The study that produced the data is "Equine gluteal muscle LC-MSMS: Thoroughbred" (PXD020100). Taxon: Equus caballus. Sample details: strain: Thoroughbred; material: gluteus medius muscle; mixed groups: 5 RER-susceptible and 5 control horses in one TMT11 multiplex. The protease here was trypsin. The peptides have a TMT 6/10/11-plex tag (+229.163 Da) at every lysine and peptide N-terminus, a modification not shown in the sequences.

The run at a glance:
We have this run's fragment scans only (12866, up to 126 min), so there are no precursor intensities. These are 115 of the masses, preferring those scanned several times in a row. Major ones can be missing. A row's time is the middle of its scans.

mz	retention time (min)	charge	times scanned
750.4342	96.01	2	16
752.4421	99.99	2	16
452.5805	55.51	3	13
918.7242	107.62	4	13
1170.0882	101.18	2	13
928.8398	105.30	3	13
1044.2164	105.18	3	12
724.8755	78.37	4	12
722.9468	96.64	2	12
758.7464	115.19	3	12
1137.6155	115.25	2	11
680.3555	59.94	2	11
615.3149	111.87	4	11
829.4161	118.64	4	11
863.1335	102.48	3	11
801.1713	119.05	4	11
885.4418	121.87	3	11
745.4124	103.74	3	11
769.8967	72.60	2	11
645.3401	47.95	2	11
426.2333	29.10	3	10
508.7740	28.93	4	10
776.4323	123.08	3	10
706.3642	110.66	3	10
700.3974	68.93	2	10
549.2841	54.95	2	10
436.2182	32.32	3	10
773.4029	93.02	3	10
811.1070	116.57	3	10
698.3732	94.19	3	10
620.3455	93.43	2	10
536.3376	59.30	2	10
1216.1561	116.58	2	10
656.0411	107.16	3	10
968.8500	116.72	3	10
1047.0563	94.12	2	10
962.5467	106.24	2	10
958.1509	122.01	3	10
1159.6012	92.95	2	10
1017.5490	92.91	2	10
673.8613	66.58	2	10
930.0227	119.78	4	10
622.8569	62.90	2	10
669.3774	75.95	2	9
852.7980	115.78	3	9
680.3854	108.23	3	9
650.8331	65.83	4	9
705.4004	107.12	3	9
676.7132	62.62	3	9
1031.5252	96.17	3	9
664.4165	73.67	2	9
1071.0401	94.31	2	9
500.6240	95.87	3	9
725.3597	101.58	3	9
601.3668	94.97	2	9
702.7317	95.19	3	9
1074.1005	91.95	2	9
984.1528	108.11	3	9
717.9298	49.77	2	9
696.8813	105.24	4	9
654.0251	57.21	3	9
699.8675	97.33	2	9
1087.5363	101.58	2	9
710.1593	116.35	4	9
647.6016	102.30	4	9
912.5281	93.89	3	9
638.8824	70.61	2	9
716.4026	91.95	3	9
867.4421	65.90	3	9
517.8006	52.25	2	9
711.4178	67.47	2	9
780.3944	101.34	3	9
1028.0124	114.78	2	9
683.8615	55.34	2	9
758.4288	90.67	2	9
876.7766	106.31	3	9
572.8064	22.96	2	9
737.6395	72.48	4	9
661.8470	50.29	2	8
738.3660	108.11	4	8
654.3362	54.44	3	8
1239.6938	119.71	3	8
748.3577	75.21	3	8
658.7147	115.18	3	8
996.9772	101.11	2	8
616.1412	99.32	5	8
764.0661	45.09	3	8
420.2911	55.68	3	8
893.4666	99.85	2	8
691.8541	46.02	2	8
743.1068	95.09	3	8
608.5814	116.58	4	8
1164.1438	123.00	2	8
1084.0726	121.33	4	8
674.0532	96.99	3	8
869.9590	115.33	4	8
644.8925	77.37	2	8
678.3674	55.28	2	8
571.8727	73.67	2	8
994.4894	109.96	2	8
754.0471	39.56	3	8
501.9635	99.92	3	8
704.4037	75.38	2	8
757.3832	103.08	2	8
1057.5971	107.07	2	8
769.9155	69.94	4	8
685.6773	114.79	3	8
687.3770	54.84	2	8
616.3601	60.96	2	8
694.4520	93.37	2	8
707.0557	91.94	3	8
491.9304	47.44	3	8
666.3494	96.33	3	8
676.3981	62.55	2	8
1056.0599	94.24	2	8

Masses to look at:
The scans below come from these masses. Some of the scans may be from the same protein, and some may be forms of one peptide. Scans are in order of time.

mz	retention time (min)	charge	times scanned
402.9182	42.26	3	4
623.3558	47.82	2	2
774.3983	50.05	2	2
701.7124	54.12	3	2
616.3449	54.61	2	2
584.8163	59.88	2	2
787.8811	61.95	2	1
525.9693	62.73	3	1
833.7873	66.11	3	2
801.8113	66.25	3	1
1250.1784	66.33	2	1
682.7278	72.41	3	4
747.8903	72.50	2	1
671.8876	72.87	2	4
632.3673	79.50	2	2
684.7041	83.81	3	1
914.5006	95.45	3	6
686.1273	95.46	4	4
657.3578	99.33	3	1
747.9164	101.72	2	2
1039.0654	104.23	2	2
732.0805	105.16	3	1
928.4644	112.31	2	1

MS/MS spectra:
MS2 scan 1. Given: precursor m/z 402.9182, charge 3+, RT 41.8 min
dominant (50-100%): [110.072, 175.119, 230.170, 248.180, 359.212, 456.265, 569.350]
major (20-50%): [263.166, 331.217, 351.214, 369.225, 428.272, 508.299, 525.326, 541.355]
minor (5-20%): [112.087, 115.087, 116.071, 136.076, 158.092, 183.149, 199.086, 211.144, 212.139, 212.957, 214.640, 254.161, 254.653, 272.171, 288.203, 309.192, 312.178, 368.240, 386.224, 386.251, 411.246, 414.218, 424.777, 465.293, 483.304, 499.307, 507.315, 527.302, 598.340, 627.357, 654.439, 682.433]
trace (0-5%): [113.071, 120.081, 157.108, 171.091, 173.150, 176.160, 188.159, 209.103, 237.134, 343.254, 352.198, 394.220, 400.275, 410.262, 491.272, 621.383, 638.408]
Leading candidate: EPLLPPRR
How sure: 0.99
Source protein: E3 ubiquitin-protein ligase Topors (TOPORS, A0A9L0S651)
Labelled peaks:
b1: 359.21
y1: 175.12
b3: 569.35
b2: 456.27
cleaved tag: 230.17
y4: 525.33
a3: 541.36
y4^2: 263.17
y4-NH3: 508.30
y2: 331.22
y3: 428.27
PPR internal: 351.21
PL internal: 211.14
PL-CO internal: 183.15
b4: 682.43
y7^2: 424.78
y3-NH3: 411.25
R-NH3 immonium: 112.09
PR internal: 254.16
y1-NH3: 158.09
y4-NH3^2: 254.65
a4: 654.44
y3^2: 214.64
y4-H2O: 507.32
y5: 638.41
y1-H2O: 157.11
y3-H2O: 410.26
y5-NH3: 621.38

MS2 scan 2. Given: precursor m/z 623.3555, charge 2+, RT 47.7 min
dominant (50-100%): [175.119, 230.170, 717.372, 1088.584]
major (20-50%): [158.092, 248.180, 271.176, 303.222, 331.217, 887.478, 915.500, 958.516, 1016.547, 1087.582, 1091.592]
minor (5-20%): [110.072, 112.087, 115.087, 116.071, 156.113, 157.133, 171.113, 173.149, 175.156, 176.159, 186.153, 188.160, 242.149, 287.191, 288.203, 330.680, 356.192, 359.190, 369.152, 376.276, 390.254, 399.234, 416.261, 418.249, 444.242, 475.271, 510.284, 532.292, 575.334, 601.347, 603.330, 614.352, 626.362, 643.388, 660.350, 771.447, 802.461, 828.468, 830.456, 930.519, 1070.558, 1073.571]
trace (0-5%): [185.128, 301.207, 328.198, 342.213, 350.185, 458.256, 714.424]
Leading candidate: TSGGAGGLGALR
How sure: 0.99
Source protein: Desmin (DES, A0A3Q2LUC4)
Labelled peaks:
cleaved tag: 230.17
y1: 175.12
b7: 717.37
y11: 915.50
b9: 887.48
y1-NH3: 158.09
y2-NH3: 271.18
b10: 958.52
a1: 303.22
b1: 331.22
b8: 830.46
y10: 828.47
y7: 643.39
b5: 603.33
b6: 660.35
b4: 532.29
a10: 930.52
R-NH3 immonium: 112.09
y4-NH3: 399.23
a8: 802.46
y9: 771.45
b2: 418.25
p-H2O^2: 614.35
y4: 416.26
AL-CO internal: 157.13
a5: 575.33
y2: 288.20
LGA internal: 242.15
GL internal: 171.11
b3: 475.27
y7-NH3: 626.36
a2: 390.25
y11^2: 458.26
y8: 714.42
AL internal: 185.13
y3-NH3: 342.21

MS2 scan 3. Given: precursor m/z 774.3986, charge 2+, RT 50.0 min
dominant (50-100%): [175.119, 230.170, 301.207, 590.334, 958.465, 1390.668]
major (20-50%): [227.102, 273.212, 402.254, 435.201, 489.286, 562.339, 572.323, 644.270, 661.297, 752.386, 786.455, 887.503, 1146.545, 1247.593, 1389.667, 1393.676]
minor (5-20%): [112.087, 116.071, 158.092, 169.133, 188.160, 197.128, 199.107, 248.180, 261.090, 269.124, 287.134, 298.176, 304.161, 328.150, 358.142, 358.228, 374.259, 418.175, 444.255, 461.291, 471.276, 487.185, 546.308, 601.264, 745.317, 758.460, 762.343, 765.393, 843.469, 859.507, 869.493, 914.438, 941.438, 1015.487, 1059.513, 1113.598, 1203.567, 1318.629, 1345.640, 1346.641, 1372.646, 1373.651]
Leading candidate: ATSTPVTPEMER
How sure: 0.99
Source protein: Nebulin (NEB, F6U1P4)
Labelled peaks:
cleaved tag: 230.17
y1: 175.12
b4: 590.33
y8: 958.47
b1: 301.21
y3: 435.20
b3: 489.29
a1: 273.21
b7: 887.50
b6: 786.46
PE internal: 227.10
y11: 1247.59
b2: 402.25
y5: 661.30
a4: 562.34
y5-NH3: 644.27
b4-H2O: 572.32
y10: 1146.55
a6: 758.46
PEM internal: 358.14
TP internal: 199.11
y3-NH3: 418.18
PEME internal: 487.19
TPV internal: 298.18
EM internal: 261.09
y9: 1059.51
a2: 374.26
y1-NH3: 158.09
a3: 461.29
p-H2O^2: 765.39
y6: 762.34
b9: 1113.60
b3-H2O: 471.28
y2-NH3: 287.13
TPE internal: 328.15
R-NH3 immonium: 112.09
b7-H2O: 869.49
y6-NH3: 745.32
y8-NH3: 941.44
y2: 304.16
PV-CO internal: 169.13
a7: 859.51
PV internal: 197.13

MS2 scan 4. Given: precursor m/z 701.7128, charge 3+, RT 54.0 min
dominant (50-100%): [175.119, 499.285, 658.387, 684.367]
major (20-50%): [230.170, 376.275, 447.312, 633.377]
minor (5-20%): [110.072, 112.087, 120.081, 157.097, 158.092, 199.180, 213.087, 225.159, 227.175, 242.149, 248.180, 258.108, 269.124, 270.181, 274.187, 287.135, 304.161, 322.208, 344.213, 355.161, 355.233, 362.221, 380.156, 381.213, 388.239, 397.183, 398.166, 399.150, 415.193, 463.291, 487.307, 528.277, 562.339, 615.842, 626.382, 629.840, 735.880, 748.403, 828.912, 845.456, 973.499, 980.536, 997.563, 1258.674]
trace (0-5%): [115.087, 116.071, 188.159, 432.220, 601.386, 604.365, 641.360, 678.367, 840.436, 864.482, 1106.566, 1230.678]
Leading candidate: GTVRPAADFNPDADAK
How sure: 0.99
Source protein: Annexin (ANXA6, F6W787)
Labelled peaks:
b8^2: 499.29
y2: 447.31
cleaved tag: 230.17
y4: 633.38
y1: 376.28
y6: 845.46
b4-NH3: 626.38
b12^2: 735.88
NPDA internal: 398.17
b10^2: 629.84
F immonium: 120.08
b8: 997.56
y3: 562.34
PAAD internal: 355.16
b14^2: 828.91
b8-NH3: 980.54
AAD internal: 258.11
y5: 748.40
b5-NH3^2: 362.22
b10: 1258.67
R-NH3 immonium: 112.09
b3: 487.31
PDAD internal: 399.15
b4^2: 322.21
b2: 388.24
y8: 1106.57
b11^2: 678.37
a10: 1230.68

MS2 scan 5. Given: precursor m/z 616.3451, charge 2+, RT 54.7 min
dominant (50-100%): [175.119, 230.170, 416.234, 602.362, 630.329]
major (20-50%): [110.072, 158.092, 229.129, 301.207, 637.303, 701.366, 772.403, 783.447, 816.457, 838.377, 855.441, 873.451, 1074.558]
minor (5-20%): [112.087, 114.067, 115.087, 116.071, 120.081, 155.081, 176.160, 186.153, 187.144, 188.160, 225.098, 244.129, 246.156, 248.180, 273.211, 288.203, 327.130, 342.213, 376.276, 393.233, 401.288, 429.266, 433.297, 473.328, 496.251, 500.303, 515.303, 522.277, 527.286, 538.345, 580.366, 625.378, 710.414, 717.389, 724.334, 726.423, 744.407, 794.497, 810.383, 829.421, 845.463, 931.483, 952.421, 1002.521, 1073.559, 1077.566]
Leading candidate: ADVDAATLAR
How sure: 0.99
Source protein: Desmin (DES, A0A3Q2LUC4)
Labelled peaks:
y1: 175.12
cleaved tag: 230.17
y6: 602.36
b4: 630.33
b2: 416.23
b6: 772.40
b5: 701.37
y8: 816.46
b7-H2O: 855.44
y1-NH3: 158.09
b1: 301.21
y2-NH3: 229.13
b7: 873.45
a1: 273.21
R-NH3 immonium: 112.09
b3: 515.30
y7: 717.39
y9: 931.48
y2: 246.16
a6: 744.41
y3-NH3: 342.21
AAT internal: 244.13

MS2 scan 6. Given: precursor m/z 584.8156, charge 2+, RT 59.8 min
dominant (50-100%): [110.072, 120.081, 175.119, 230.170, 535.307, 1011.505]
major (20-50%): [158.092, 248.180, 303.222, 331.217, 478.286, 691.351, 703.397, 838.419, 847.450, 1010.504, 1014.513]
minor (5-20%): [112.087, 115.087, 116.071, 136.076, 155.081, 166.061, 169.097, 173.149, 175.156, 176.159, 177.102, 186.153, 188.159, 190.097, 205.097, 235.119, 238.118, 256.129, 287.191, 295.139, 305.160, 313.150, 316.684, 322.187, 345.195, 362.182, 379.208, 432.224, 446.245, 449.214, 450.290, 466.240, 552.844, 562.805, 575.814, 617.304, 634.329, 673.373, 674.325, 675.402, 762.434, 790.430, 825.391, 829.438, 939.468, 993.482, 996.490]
Leading candidate: TFGPASGFR
How sure: 0.99
Source protein: Desmin (DES, A0A3Q2LUC4)
Labelled peaks:
cleaved tag: 230.17
F immonium: 120.08
y1: 175.12
b3: 535.31
b1: 331.22
y1-NH3: 158.09
a1: 303.22
y8: 838.42
b2: 478.29
b7: 847.45
b5: 703.40
y7: 691.35
a5: 675.40
b6: 790.43
FG-CO internal: 177.10
R-NH3 immonium: 112.09
y7-NH3: 674.33
y2-NH3: 305.16
y6: 634.33
y4-NH3: 449.21
a2: 450.29
y3-NH3: 362.18
GPAS internal: 313.15
y6-NH3: 617.30
y4: 466.24
y3: 379.21
p-H2O^2: 575.81
PA internal: 169.10
y2: 322.19
PAS-H2O internal: 238.12
a6: 762.43
PAS internal: 256.13
FG internal: 205.10
b7-H2O: 829.44
GP internal: 155.08

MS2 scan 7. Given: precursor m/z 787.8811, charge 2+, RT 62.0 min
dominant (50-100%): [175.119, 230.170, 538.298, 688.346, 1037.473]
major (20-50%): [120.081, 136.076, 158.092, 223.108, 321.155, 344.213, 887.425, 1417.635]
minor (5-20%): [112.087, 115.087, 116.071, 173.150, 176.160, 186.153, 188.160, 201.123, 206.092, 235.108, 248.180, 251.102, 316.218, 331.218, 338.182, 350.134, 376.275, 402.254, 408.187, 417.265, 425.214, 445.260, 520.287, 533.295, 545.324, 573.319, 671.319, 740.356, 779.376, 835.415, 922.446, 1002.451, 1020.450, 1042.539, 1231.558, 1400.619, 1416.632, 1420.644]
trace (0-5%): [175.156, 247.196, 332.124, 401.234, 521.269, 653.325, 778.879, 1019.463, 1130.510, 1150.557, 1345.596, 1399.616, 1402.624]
Leading candidate: NTQDFSDISYR
How sure: 0.99
Source protein: Nebulin (NEB, F6U1P4)
Labelled peaks:
y4: 538.30
cleaved tag: 230.17
b4: 688.35
y1: 175.12
b7: 1037.47
y7: 887.43
b1: 344.21
Y immonium: 136.08
F immonium: 120.08
SY-CO internal: 223.11
y1-NH3: 158.09
y2-NH3: 321.16
a1: 316.22
b2: 445.26
b3: 573.32
y3: 425.21
y3-NH3: 408.19
a2: 417.27
y2: 338.18
SY internal: 251.10
b5: 835.42
y8: 1002.45
p-NH3^2: 779.38
R-NH3 immonium: 112.09
b4-NH3: 671.32
b7-NH3: 1020.45
b6: 922.45
y10: 1231.56
y4-H2O: 520.29
IS internal: 201.12
DFS internal: 350.13
a3: 545.32
FS internal: 235.11
y6: 740.36
y4-NH3: 521.27
b7-H2O: 1019.46
b8: 1150.56
DFS-H2O internal: 332.12
y5: 653.33
y9: 1130.51
p-H2O^2: 778.88

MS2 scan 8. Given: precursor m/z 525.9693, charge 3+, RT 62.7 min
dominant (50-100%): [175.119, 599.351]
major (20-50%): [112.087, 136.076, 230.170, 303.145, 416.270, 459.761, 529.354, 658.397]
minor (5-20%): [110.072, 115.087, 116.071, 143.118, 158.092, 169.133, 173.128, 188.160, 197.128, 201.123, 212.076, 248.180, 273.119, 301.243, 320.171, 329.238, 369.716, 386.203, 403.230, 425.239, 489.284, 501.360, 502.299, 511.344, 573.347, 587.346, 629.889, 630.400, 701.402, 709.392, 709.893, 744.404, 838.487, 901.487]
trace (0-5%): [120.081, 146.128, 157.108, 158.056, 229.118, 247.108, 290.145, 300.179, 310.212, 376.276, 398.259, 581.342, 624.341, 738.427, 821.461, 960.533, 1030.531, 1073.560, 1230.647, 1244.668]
Leading candidate: VSLEYRPVIDR
How sure: 0.99
Source protein: Succinate dehydrogenase [ubiquinone] flavoprotein subunit, mitochondrial (SDHA, A0A3Q2LMT8)
Labelled peaks:
y1: 175.12
y5: 599.35
cleaved tag: 230.17
Y immonium: 136.08
b4: 658.40
b2: 416.27
y7^2: 459.76
b3: 529.35
R-NH3 immonium: 112.09
b1: 329.24
PV-CO internal: 169.13
PV internal: 197.13
y1-NH3: 158.09
a4: 630.40
y3: 403.23
a1: 301.24
SL-CO internal: 173.13
a3: 501.36
y4: 502.30
y2-NH3: 273.12
SL internal: 201.12
b6^2: 489.28
YR internal: 320.17
b10^2: 701.40
PVID internal: 425.24
y6-NH3^2: 369.72
b3-H2O: 511.34
y7-NH3: 901.49
y3-NH3: 386.20
b8^2: 587.35
b2-H2O: 398.26
y5^2: 300.18
b6-NH3: 960.53
y5-H2O: 581.34
y2: 290.15
y10-NH3: 1230.65
y10^2: 624.34
PVI internal: 310.21
ID internal: 229.12
y1-H2O: 157.11
y8-NH3: 1030.53
y6-NH3: 738.43
b5: 821.46

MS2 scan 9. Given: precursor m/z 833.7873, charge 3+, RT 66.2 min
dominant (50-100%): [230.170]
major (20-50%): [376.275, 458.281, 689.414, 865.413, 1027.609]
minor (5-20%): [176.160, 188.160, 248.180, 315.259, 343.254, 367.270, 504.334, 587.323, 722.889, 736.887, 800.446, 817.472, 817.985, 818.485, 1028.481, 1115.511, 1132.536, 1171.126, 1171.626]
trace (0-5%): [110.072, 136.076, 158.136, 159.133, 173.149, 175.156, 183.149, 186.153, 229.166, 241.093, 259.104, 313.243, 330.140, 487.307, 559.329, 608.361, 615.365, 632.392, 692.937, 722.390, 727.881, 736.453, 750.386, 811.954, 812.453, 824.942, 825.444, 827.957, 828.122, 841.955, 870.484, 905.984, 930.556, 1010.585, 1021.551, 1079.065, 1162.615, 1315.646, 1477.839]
Leading candidate: IDEYDYSKPIQGQQK
How sure: 0.99
Source protein: Succinate dehydrogenase [ubiquinone] flavoprotein subunit, mitochondrial (SDHA, A0A3Q2LMT8)
Labelled peaks:
cleaved tag: 230.17
b5: 865.41
y7: 1027.61
b2: 458.28
y4: 689.41
y1: 376.28
b8^2: 736.89
y10^2 isotope: 818.49
y5: 817.47
b3: 587.32
y10^2: 817.99
a1: 315.26
y2: 504.33
b1: 343.25
y5-NH3: 800.45
b6: 1028.48
b7: 1115.51
a3: 559.33
y8^2: 692.94
y3: 632.39
b4: 750.39
a4: 722.39
y7-NH3: 1010.59
p-NH3^3: 828.12
b11^2: 905.98
Y immonium: 136.08
b10^2: 841.96
YSK internal: 608.36
y6: 930.56
y9^2: 736.45
y2-NH3: 487.31
y13^2: 1021.55
y14^2: 1079.07
b8-H2O^2: 727.88
y3-NH3: 615.37

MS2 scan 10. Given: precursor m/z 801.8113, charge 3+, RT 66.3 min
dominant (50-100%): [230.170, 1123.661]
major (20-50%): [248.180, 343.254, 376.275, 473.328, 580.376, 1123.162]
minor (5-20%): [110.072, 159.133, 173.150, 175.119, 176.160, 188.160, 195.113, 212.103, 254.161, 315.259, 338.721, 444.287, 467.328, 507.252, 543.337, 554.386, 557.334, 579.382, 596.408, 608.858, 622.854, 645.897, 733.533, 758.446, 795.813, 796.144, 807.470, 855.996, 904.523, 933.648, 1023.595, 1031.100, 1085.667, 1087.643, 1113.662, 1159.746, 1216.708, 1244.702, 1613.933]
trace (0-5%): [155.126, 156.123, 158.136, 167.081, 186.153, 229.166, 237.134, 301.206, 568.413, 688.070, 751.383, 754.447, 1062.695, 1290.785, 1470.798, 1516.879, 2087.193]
Leading candidate: LPRPPPPEMPESLKK
How sure: 0.99
Source protein: Solute carrier family 25 member 3 (SLC25A3, F7D0U2)
Labelled peaks:
cleaved tag: 230.17
y1: 376.28
b1: 343.25
y6^2: 580.38
b8^2: 557.33
y10^2: 807.47
y6: 1159.75
b3: 596.41
b8: 1113.66
a1: 315.26
y12^2: 904.52
b3-NH3: 579.38
y4^2: 467.33
y14^2: 1031.10
p-NH3^3: 796.14
PR internal: 254.16
y7^2: 645.90
b4-NH3^2: 338.72
b9^2: 622.85
y4: 933.65
y2: 733.53
y11^2: 856.00
b6^2: 444.29
b9: 1244.70
PP internal: 195.11
y10: 1613.93
a9: 1216.71
p-H2O^3: 795.81
a8: 1085.67
y9: 1516.88
a3: 568.41
b11: 1470.80
y7: 1290.79
y5: 1062.70

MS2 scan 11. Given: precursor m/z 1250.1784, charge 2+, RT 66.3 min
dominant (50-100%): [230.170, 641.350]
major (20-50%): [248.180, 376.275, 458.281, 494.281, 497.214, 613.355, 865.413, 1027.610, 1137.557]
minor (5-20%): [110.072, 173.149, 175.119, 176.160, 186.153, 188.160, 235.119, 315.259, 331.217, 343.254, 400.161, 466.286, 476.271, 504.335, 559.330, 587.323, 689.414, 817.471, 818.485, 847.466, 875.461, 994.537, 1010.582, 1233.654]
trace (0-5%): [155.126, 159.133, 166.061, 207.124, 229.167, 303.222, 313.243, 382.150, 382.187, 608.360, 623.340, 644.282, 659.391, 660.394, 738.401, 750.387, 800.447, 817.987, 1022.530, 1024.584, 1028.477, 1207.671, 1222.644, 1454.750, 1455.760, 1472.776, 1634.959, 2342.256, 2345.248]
The same neutral mass as scan 9, at another charge and at about the same time. Shared peaks include scan 9's b5, b6, y1, y2, y4, y5, y7 and y10^2.
Leading candidate: IDEYDYSKPIQGQQK
How sure: 0.99
Source protein: Succinate dehydrogenase [ubiquinone] flavoprotein subunit, mitochondrial (SDHA, A0A3Q2LMT8)
Labelled peaks:
cleaved tag: 230.17
b2: 458.28
b5: 865.41
y1: 376.28
y7: 1027.61
y4: 689.41
b3: 587.32
a1: 315.26
y2: 504.34
b1: 343.25
y5: 817.47
a3: 559.33
y7-NH3: 1010.58
b8: 1472.78
y5-NH3: 800.45
b4: 750.39
YSK internal: 608.36
b6: 1028.48
y10: 1634.96
y10^2: 817.99
b8-H2O isotope: 1455.76
b8-H2O: 1454.75

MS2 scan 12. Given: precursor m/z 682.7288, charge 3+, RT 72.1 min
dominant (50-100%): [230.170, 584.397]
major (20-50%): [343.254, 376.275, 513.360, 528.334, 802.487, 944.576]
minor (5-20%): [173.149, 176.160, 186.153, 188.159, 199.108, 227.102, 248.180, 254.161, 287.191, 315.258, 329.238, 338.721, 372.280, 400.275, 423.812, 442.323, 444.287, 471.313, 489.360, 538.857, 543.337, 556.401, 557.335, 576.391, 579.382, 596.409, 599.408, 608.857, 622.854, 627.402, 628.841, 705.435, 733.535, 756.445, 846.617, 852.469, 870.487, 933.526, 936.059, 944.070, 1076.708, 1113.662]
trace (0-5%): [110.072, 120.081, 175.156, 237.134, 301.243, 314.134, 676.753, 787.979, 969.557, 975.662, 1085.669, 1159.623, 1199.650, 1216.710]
Against scan 10, this peptide measures about 357.25 Da lighter. The peaks in common include that scan's b1, b3, b6^2, b8, b8^2, b9^2 and y1. Shifted by that mass: scan 10's y4 to 576.39 (y3 here), y5 to 705.44 (y4 here), y6 to 802.49 (y5 here), y7 to 933.53 (y6 here), y9 to 1159.62 (y8 here).
Leading candidate: LPRPPPPEMPESLK
How sure: 0.99
Source protein: Solute carrier family 25 member 3 (SLC25A3, F7D0U2)
Labelled peaks:
cleaved tag: 230.17
y1: 376.28
y5: 802.49
b1: 343.25
b4-NH3^2: 338.72
y3: 576.39
b8^2: 557.34
b3-NH3: 579.38
a1: 315.26
b8: 1113.66
y2: 489.36
b6^2: 444.29
y4: 705.44
y9^2: 628.84
b3: 596.41
y13^2: 852.47
b9^2: 622.85
y6: 933.53
a8: 1085.67
y8: 1159.62
PES internal: 314.13
Probably co-isolated: GLAGVENVTELKK (3+, m/z 682.42): b2 400.28, b3 471.31, b4 528.33, b5 627.40, y2 733.54, b6 756.45, y3 846.62, b7 870.49, b8 969.56, y4 975.66, y5 1076.71, b10 1199.65

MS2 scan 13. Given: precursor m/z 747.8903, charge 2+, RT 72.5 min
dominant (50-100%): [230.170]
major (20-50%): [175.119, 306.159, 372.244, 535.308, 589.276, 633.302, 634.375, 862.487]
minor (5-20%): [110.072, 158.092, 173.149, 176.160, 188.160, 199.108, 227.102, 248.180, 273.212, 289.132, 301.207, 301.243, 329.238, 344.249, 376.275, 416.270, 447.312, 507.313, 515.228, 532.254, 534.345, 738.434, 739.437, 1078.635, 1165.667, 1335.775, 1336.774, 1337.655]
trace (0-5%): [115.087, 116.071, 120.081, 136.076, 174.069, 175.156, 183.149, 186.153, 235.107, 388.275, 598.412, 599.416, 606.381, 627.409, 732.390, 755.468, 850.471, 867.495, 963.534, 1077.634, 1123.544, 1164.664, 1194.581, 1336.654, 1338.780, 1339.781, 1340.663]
Leading candidate: AAYVLDTPEMR
How sure: 0.99
Source protein: Nebulin (NEB, F6U1P4)
Labelled peaks:
cleaved tag: 230.17
y5: 633.30
y2: 306.16
b3: 535.31
y1: 175.12
b6: 862.49
y10-NH3^2: 589.28
b2: 372.24
b4: 634.38
b1: 301.21
a1: 273.21
PE internal: 227.10
y4: 532.25
y4-NH3: 515.23
y2-NH3: 289.13
a3: 507.31
y1-NH3: 158.09
a2: 344.25
TP internal: 199.11
a4: 606.38
Y immonium: 136.08
y10: 1194.58
b7: 963.53
AY internal: 235.11
y9: 1123.54

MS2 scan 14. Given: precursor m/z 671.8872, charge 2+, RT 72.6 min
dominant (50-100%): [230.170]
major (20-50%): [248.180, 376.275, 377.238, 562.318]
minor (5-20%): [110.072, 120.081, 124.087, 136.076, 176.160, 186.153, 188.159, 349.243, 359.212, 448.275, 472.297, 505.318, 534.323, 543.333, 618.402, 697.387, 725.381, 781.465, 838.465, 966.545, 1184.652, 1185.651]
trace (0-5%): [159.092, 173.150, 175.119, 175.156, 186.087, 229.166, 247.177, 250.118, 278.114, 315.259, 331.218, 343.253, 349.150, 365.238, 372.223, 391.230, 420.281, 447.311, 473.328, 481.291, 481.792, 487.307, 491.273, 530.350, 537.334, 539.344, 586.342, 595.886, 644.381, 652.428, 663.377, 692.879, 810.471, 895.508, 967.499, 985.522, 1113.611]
Leading candidate: FANYIEK
How sure: 0.99
Source protein: Desmin (DES, A0A3Q2LUC4)
Labelled peaks:
cleaved tag: 230.17
y1: 376.28
b1: 377.24
b3: 562.32
y2: 505.32
b4: 725.38
a1: 349.24
a4: 697.39
b2: 448.28
y3: 618.40
b5: 838.47
y6: 966.55
Y immonium: 136.08
y4: 781.47
F immonium: 120.08
a3: 534.32
a2: 420.28
y2-H2O: 487.31
y5: 895.51
b6: 967.50
AN internal: 186.09
ANY internal: 349.15
a5: 810.47
p-NH3^2: 663.38
NY internal: 278.11
NY-CO internal: 250.12

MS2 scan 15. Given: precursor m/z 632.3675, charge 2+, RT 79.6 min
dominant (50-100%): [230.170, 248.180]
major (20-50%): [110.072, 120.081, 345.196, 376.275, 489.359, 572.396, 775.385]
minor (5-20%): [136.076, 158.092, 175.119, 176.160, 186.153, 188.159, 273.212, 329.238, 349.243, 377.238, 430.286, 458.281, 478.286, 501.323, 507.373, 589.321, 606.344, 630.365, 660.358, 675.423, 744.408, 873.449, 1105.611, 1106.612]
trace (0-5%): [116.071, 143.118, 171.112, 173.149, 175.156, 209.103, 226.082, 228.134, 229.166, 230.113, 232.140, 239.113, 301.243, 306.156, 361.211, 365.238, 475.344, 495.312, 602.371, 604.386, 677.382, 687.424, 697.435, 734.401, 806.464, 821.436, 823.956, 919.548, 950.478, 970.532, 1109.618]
Leading candidate: DLMADLK
How sure: 0.99
Source protein: Annexin (ANXA6, F6W787)
Labelled peaks:
cleaved tag: 230.17
y1: 376.28
b1: 345.20
b5: 775.39
y2: 489.36
a2: 430.29
b2: 458.28
b3: 589.32
y4: 675.42
b4: 660.36
y3: 604.39
y5: 806.46
y6: 919.55

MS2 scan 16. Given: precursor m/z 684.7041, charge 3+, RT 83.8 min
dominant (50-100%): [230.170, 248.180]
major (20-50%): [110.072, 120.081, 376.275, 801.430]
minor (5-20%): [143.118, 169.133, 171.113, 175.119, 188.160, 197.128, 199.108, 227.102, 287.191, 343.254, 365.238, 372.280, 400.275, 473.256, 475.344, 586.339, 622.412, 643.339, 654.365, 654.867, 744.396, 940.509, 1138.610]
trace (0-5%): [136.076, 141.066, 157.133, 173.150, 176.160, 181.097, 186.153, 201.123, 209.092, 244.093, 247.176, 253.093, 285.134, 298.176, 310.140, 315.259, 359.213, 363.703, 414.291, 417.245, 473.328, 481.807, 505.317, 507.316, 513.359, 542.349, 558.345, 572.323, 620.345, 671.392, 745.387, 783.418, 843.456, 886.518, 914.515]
Leading candidate: ENLGTGIPTPVTPEIER
How sure: 0.99
Source protein: Nebulin (NEB, F6U1P4)
Labelled peaks:
cleaved tag: 230.17
b6: 801.43
b2: 473.26
y8: 940.51
y1: 175.12
y5: 643.34
y12^2: 654.87
b3: 586.34
y10: 1138.61
b1: 359.21
a7: 886.52
b7: 914.52
y7: 843.46
a3: 558.35
y3: 417.25
b6-H2O: 783.42

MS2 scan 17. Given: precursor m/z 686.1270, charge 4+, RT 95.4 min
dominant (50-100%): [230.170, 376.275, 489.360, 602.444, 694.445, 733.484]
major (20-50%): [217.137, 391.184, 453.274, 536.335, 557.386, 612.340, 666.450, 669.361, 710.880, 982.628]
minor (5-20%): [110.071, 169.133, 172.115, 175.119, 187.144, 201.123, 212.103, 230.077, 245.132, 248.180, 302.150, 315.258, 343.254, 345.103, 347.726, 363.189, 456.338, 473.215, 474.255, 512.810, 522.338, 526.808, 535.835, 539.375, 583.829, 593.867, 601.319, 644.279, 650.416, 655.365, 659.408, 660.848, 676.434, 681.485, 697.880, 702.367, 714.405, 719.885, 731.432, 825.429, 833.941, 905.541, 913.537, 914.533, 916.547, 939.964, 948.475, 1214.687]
Leading candidate: IITHPNFNGNTLDNDIMLIK
How sure: 0.99
Source protein: Trypsin (P00761, Sus scrofa), a common contaminant
Labelled peaks:
y2: 489.36
y1: 376.28
cleaved tag: 230.17
b4: 694.45
y4: 733.48
y3: 602.44
b3: 557.39
b10^2: 669.36
b11-H2O^2: 710.88
b9^2: 612.34
a4: 666.45
IM-CO internal: 217.14
b6^2: 453.27
b11^2: 719.89
b1: 343.25
b8^2: 583.83
b7^2: 526.81
DN internal: 230.08
b10-NH3^2: 660.85
b2: 456.34
b15^2: 948.48
PN internal: 212.10
b4-H2O: 676.43
H immonium: 110.07
b13^2: 833.94
DND internal: 345.10
b4^2: 347.73
b3-H2O: 539.38
b15-NH3^2: 939.96
b13-NH3^2: 825.43
IM internal: 245.13
a1: 315.26
b6: 905.54
PNFNGN internal: 644.28
PNFN internal: 473.22

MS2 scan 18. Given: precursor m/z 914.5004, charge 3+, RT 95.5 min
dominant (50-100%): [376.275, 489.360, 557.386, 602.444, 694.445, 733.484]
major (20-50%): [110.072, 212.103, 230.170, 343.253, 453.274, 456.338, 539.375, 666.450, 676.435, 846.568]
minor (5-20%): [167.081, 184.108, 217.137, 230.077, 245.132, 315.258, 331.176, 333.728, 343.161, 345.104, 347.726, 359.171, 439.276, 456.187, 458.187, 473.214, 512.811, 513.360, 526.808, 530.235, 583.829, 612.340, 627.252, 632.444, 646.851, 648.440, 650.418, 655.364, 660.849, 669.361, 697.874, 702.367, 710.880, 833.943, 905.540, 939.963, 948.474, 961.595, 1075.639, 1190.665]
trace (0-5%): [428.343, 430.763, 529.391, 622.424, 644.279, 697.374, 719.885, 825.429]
The same neutral mass as scan 17, at another charge and at about the same time. The peaks in common include that scan's b10^2, b11^2, b13^2, b15^2, y1, y2, y3 and y4.
Leading candidate: IITHPNFNGNTLDNDIMLIK
How sure: 0.99
Source protein: Trypsin (P00761, Sus scrofa), a common contaminant
Labelled peaks:
b4: 694.45
y1: 376.28
b3: 557.39
y2: 489.36
y4: 733.48
y3: 602.44
cleaved tag: 230.17
b2: 456.34
a4: 666.45
b6^2: 453.27
PN internal: 212.10
b1: 343.25
b3-H2O: 539.38
b4-H2O: 676.44
H immonium: 110.07
y5: 846.57
b7^2: 526.81
b11-H2O^2: 710.88
b8^2: 583.83
a1: 315.26
b9^2: 612.34
b10^2: 669.36
PNF internal: 359.17
b4^2: 347.73
y8: 1190.67
y6: 961.60
PN-CO internal: 184.11
b10-NH3^2: 660.85
b15-NH3^2: 939.96
y7: 1075.64
DND internal: 345.10
PNFN internal: 473.21
b15^2: 948.47
b6: 905.54
LDN internal: 343.16
LDND internal: 458.19
IM internal: 245.13
IM-CO internal: 217.14
DN internal: 230.08
PNFNG internal: 530.24
b13^2: 833.94
PNFNGN internal: 644.28
b11^2: 719.89
b13-NH3^2: 825.43
a2: 428.34
a3: 529.39

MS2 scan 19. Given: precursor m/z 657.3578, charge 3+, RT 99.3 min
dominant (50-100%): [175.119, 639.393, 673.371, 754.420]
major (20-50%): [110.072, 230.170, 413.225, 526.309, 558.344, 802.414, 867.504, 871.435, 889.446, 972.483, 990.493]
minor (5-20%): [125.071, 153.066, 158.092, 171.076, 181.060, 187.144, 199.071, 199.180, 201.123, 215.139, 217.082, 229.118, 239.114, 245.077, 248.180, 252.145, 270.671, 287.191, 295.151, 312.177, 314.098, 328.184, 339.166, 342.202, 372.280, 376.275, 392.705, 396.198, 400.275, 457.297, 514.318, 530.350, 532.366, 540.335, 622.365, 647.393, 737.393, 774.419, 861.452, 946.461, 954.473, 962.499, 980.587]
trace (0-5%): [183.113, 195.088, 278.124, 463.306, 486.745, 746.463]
Leading candidate: GLGTDESTIIDIITHR
How sure: 0.99
Source protein: Annexin (ANXA6, F6W787)
Labelled peaks:
b5: 673.37
y6: 754.42
y5: 639.39
y1: 175.12
y7: 867.50
b6: 802.41
b8-H2O: 972.48
b7-H2O: 871.44
y4: 526.31
b4: 558.34
cleaved tag: 230.17
b7: 889.45
y3: 413.23
H immonium: 110.07
b8: 990.49
b2: 400.28
b3: 457.30
y3-NH3: 396.20
y2-NH3: 295.15
TH internal: 239.11
y2: 312.18
a8: 962.50
TI-CO internal: 187.14
IID internal: 342.20
y8: 980.59
a6: 774.42
DE internal: 245.08
b1: 287.19
ID internal: 229.12
b4-H2O: 540.34
ID-CO internal: 201.12
TD-H2O internal: 199.07
a2: 372.28
a4: 530.35
y1-NH3: 158.09
a7: 861.45
TI internal: 215.14
y5-NH3: 622.37
y6-NH3: 737.39
TD internal: 217.08

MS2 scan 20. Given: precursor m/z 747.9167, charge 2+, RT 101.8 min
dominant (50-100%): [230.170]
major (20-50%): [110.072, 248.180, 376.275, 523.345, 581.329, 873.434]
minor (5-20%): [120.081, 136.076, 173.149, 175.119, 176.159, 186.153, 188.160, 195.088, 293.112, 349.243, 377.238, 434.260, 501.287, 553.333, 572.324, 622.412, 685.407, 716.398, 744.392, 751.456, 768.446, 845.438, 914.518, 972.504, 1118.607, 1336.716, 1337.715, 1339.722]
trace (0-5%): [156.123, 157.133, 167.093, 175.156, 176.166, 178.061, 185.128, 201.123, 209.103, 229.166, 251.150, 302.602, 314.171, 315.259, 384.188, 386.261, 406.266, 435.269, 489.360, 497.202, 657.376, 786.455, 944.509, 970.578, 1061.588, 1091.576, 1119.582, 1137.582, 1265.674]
Leading candidate: FGFYEVFK
How sure: 0.99
Source protein: Solute carrier family 25 member 3 (SLC25A3, F7D0U2)
Labelled peaks:
cleaved tag: 230.17
b5: 873.43
y1: 376.28
y2: 523.35
b3: 581.33
b2: 434.26
a3: 553.33
y3: 622.41
a1: 349.24
F immonium: 120.08
b4: 744.39
b6: 972.50
b1: 377.24
a5: 845.44
y4: 751.46
Y immonium: 136.08
y7: 1118.61
y5: 914.52
a4: 716.40
YE internal: 293.11
a6: 944.51
GFYE internal: 497.20
a2: 406.27
y6: 1061.59

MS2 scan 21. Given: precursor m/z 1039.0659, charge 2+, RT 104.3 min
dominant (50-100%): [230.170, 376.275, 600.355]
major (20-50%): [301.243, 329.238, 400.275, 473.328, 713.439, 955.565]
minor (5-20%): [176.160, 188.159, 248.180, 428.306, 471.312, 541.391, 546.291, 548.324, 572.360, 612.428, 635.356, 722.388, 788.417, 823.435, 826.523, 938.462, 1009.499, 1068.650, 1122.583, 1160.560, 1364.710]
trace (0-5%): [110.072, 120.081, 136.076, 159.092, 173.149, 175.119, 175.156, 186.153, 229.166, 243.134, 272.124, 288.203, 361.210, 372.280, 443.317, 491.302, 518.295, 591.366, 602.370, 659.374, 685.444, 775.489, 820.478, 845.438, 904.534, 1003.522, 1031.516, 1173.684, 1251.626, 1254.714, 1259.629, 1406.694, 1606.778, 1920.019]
Leading candidate: VAAEILEIADTSSGDK
How sure: 0.99
Source protein: a variant or close relative of Annexin (ANXA6, F6W787)
Labelled peaks:
cleaved tag: 230.17
b4: 600.36
y1: 376.28
b1: 329.24
b5: 713.44
b2: 400.28
a1: 301.24
b7: 955.57
b3: 471.31
y6: 823.44
b6: 826.52
y8: 1009.50
a4: 572.36
y3: 548.32
y4: 635.36
y7: 938.46
y9: 1122.58
y5: 722.39
b8: 1068.65
y11: 1364.71
y10: 1251.63
a5: 685.44
a2: 372.28
a3: 443.32
b10: 1254.71
y2: 491.30
AAE internal: 272.12
EI internal: 243.13

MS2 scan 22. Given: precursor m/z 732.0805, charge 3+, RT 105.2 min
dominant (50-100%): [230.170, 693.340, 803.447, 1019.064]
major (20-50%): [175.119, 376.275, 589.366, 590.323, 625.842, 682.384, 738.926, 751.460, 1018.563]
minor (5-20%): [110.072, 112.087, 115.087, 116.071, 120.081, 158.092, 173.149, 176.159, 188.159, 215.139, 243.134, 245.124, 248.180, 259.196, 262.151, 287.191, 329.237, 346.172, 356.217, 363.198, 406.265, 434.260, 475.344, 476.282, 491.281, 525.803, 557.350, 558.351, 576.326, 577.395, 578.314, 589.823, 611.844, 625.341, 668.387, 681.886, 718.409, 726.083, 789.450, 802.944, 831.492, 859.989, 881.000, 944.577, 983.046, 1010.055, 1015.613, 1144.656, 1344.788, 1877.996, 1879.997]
Leading candidate: GFGSDKEAILELITSR
How sure: 0.99
Source protein: Annexin (ANXA6, F6W787)
Labelled peaks:
cleaved tag: 230.17
b11^2: 803.45
b5: 693.34
b8^2: 625.84
b9^2: 682.38
y1: 175.12
b7^2: 590.32
y5: 589.37
y11^2: 751.46
b10^2: 738.93
y9: 1015.61
y7: 831.49
b12^2: 859.99
b1: 287.19
y1-NH3: 158.09
y3: 363.20
F immonium: 120.08
y6: 718.41
LE internal: 243.13
y8: 944.58
b2: 434.26
y3-NH3: 346.17
a2: 406.27
ILE internal: 356.22
y2-NH3: 245.12
y2: 262.15
b3: 491.28
R-NH3 immonium: 112.09
p-H2O^3: 726.08
y14^2: 881.00
IT internal: 215.14
y4: 476.28
y10: 1144.66
b4: 578.31
b6^2: 525.80
a1: 259.20

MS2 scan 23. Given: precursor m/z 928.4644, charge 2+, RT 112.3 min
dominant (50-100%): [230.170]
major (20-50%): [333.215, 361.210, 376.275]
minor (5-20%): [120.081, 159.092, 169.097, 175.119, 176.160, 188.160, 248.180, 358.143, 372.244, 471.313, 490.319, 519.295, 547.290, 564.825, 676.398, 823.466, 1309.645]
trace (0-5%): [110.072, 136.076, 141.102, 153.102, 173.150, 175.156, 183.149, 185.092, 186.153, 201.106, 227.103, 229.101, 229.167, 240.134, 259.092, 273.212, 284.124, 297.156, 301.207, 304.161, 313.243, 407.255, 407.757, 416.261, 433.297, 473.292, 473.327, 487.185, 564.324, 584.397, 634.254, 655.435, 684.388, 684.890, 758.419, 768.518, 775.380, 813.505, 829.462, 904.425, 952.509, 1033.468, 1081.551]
Leading candidate: MWPMEEFWNK
How sure: 0.99
Source protein: E3 ubiquitin-protein ligase Topors (TOPORS, A0A9L0S651)
Labelled peaks:
cleaved tag: 230.17
b1: 361.21
a1: 333.22
y1: 376.28
b2: 547.29
y2: 490.32
a2: 519.30
y3: 676.40
W immonium: 159.09
F immonium: 120.08
y8: 1309.65
y4: 823.47
PME internal: 358.14
PMEE internal: 487.19
b6: 1033.47
y5: 952.51
b5: 904.43
y2-NH3: 473.29
y6: 1081.55
PMEEF internal: 634.25
b4: 775.38

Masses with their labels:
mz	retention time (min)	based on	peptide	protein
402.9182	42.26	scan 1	EPLLPPRR	TOPORS
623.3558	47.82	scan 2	TSGGAGGLGALR	DES
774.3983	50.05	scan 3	ATSTPVTPEMER	NEB
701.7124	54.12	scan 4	GTVRPAADFNPDADAK	ANXA6
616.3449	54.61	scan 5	ADVDAATLAR	DES
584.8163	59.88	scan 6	TFGPASGFR	DES
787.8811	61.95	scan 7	NTQDFSDISYR	NEB
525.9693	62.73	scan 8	VSLEYRPVIDR	SDHA
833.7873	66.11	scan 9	IDEYDYSKPIQGQQK	SDHA
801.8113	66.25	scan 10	LPRPPPPEMPESLKK	SLC25A3
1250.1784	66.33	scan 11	IDEYDYSKPIQGQQK	SDHA
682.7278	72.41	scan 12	LPRPPPPEMPESLK	SLC25A3
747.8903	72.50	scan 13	AAYVLDTPEMR	NEB
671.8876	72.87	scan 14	FANYIEK	DES
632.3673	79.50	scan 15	DLMADLK	ANXA6
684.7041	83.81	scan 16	ENLGTGIPTPVTPEIER	NEB
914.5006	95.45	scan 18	IITHPNFNGNTLDNDIMLIK	Trypsin (P00761) of Sus scrofa, a contaminant
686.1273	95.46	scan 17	IITHPNFNGNTLDNDIMLIK	Trypsin (P00761) of Sus scrofa, a contaminant
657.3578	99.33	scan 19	GLGTDESTIIDIITHR	ANXA6
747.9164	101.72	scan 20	FGFYEVFK	SLC25A3
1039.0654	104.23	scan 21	VAAEILEIADTSSGDK	a variant or close relative of ANXA6
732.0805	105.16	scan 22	GFGSDKEAILELITSR	ANXA6
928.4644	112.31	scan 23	MWPMEEFWNK	TOPORS

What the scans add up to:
- Scans 1 and 23: 2 peptides of E3 ubiquitin-protein ligase Topors (TOPORS, A0A9L0S651). These scans cover residues 32-49 of its 1039 residues.
- Scans 2, 5, 6 and 14: 4 peptides of Desmin (DES, A0A3Q2LUC4). These scans cover residues 17-25, 59-70, 118-124 and 212-221 of its 469 residues.
- Scans 3, 7, 13 and 16: 4 peptides of Nebulin (NEB, F6U1P4). These scans cover residues 7430-7446, 7776-7787, 7812-7822 and 7862-7872 of its 8067 residues.
- Scans 4, 15, 19, 21 and 22: 5 peptides of Annexin (ANXA6, F6W787) or of its close relatives.
- Scans 8, 9 and 11: 2 peptides of Succinate dehydrogenase [ubiquinone] flavoprotein subunit, mitochondrial (SDHA, A0A3Q2LMT8). These scans cover residues 618-632 and 654-664 of its 681 residues.
- Scans 10, 12 and 20: 3 peptides of Solute carrier family 25 member 3 (SLC25A3, F7D0U2). These scans cover residues 182-189 and 386-400 of its 406 residues.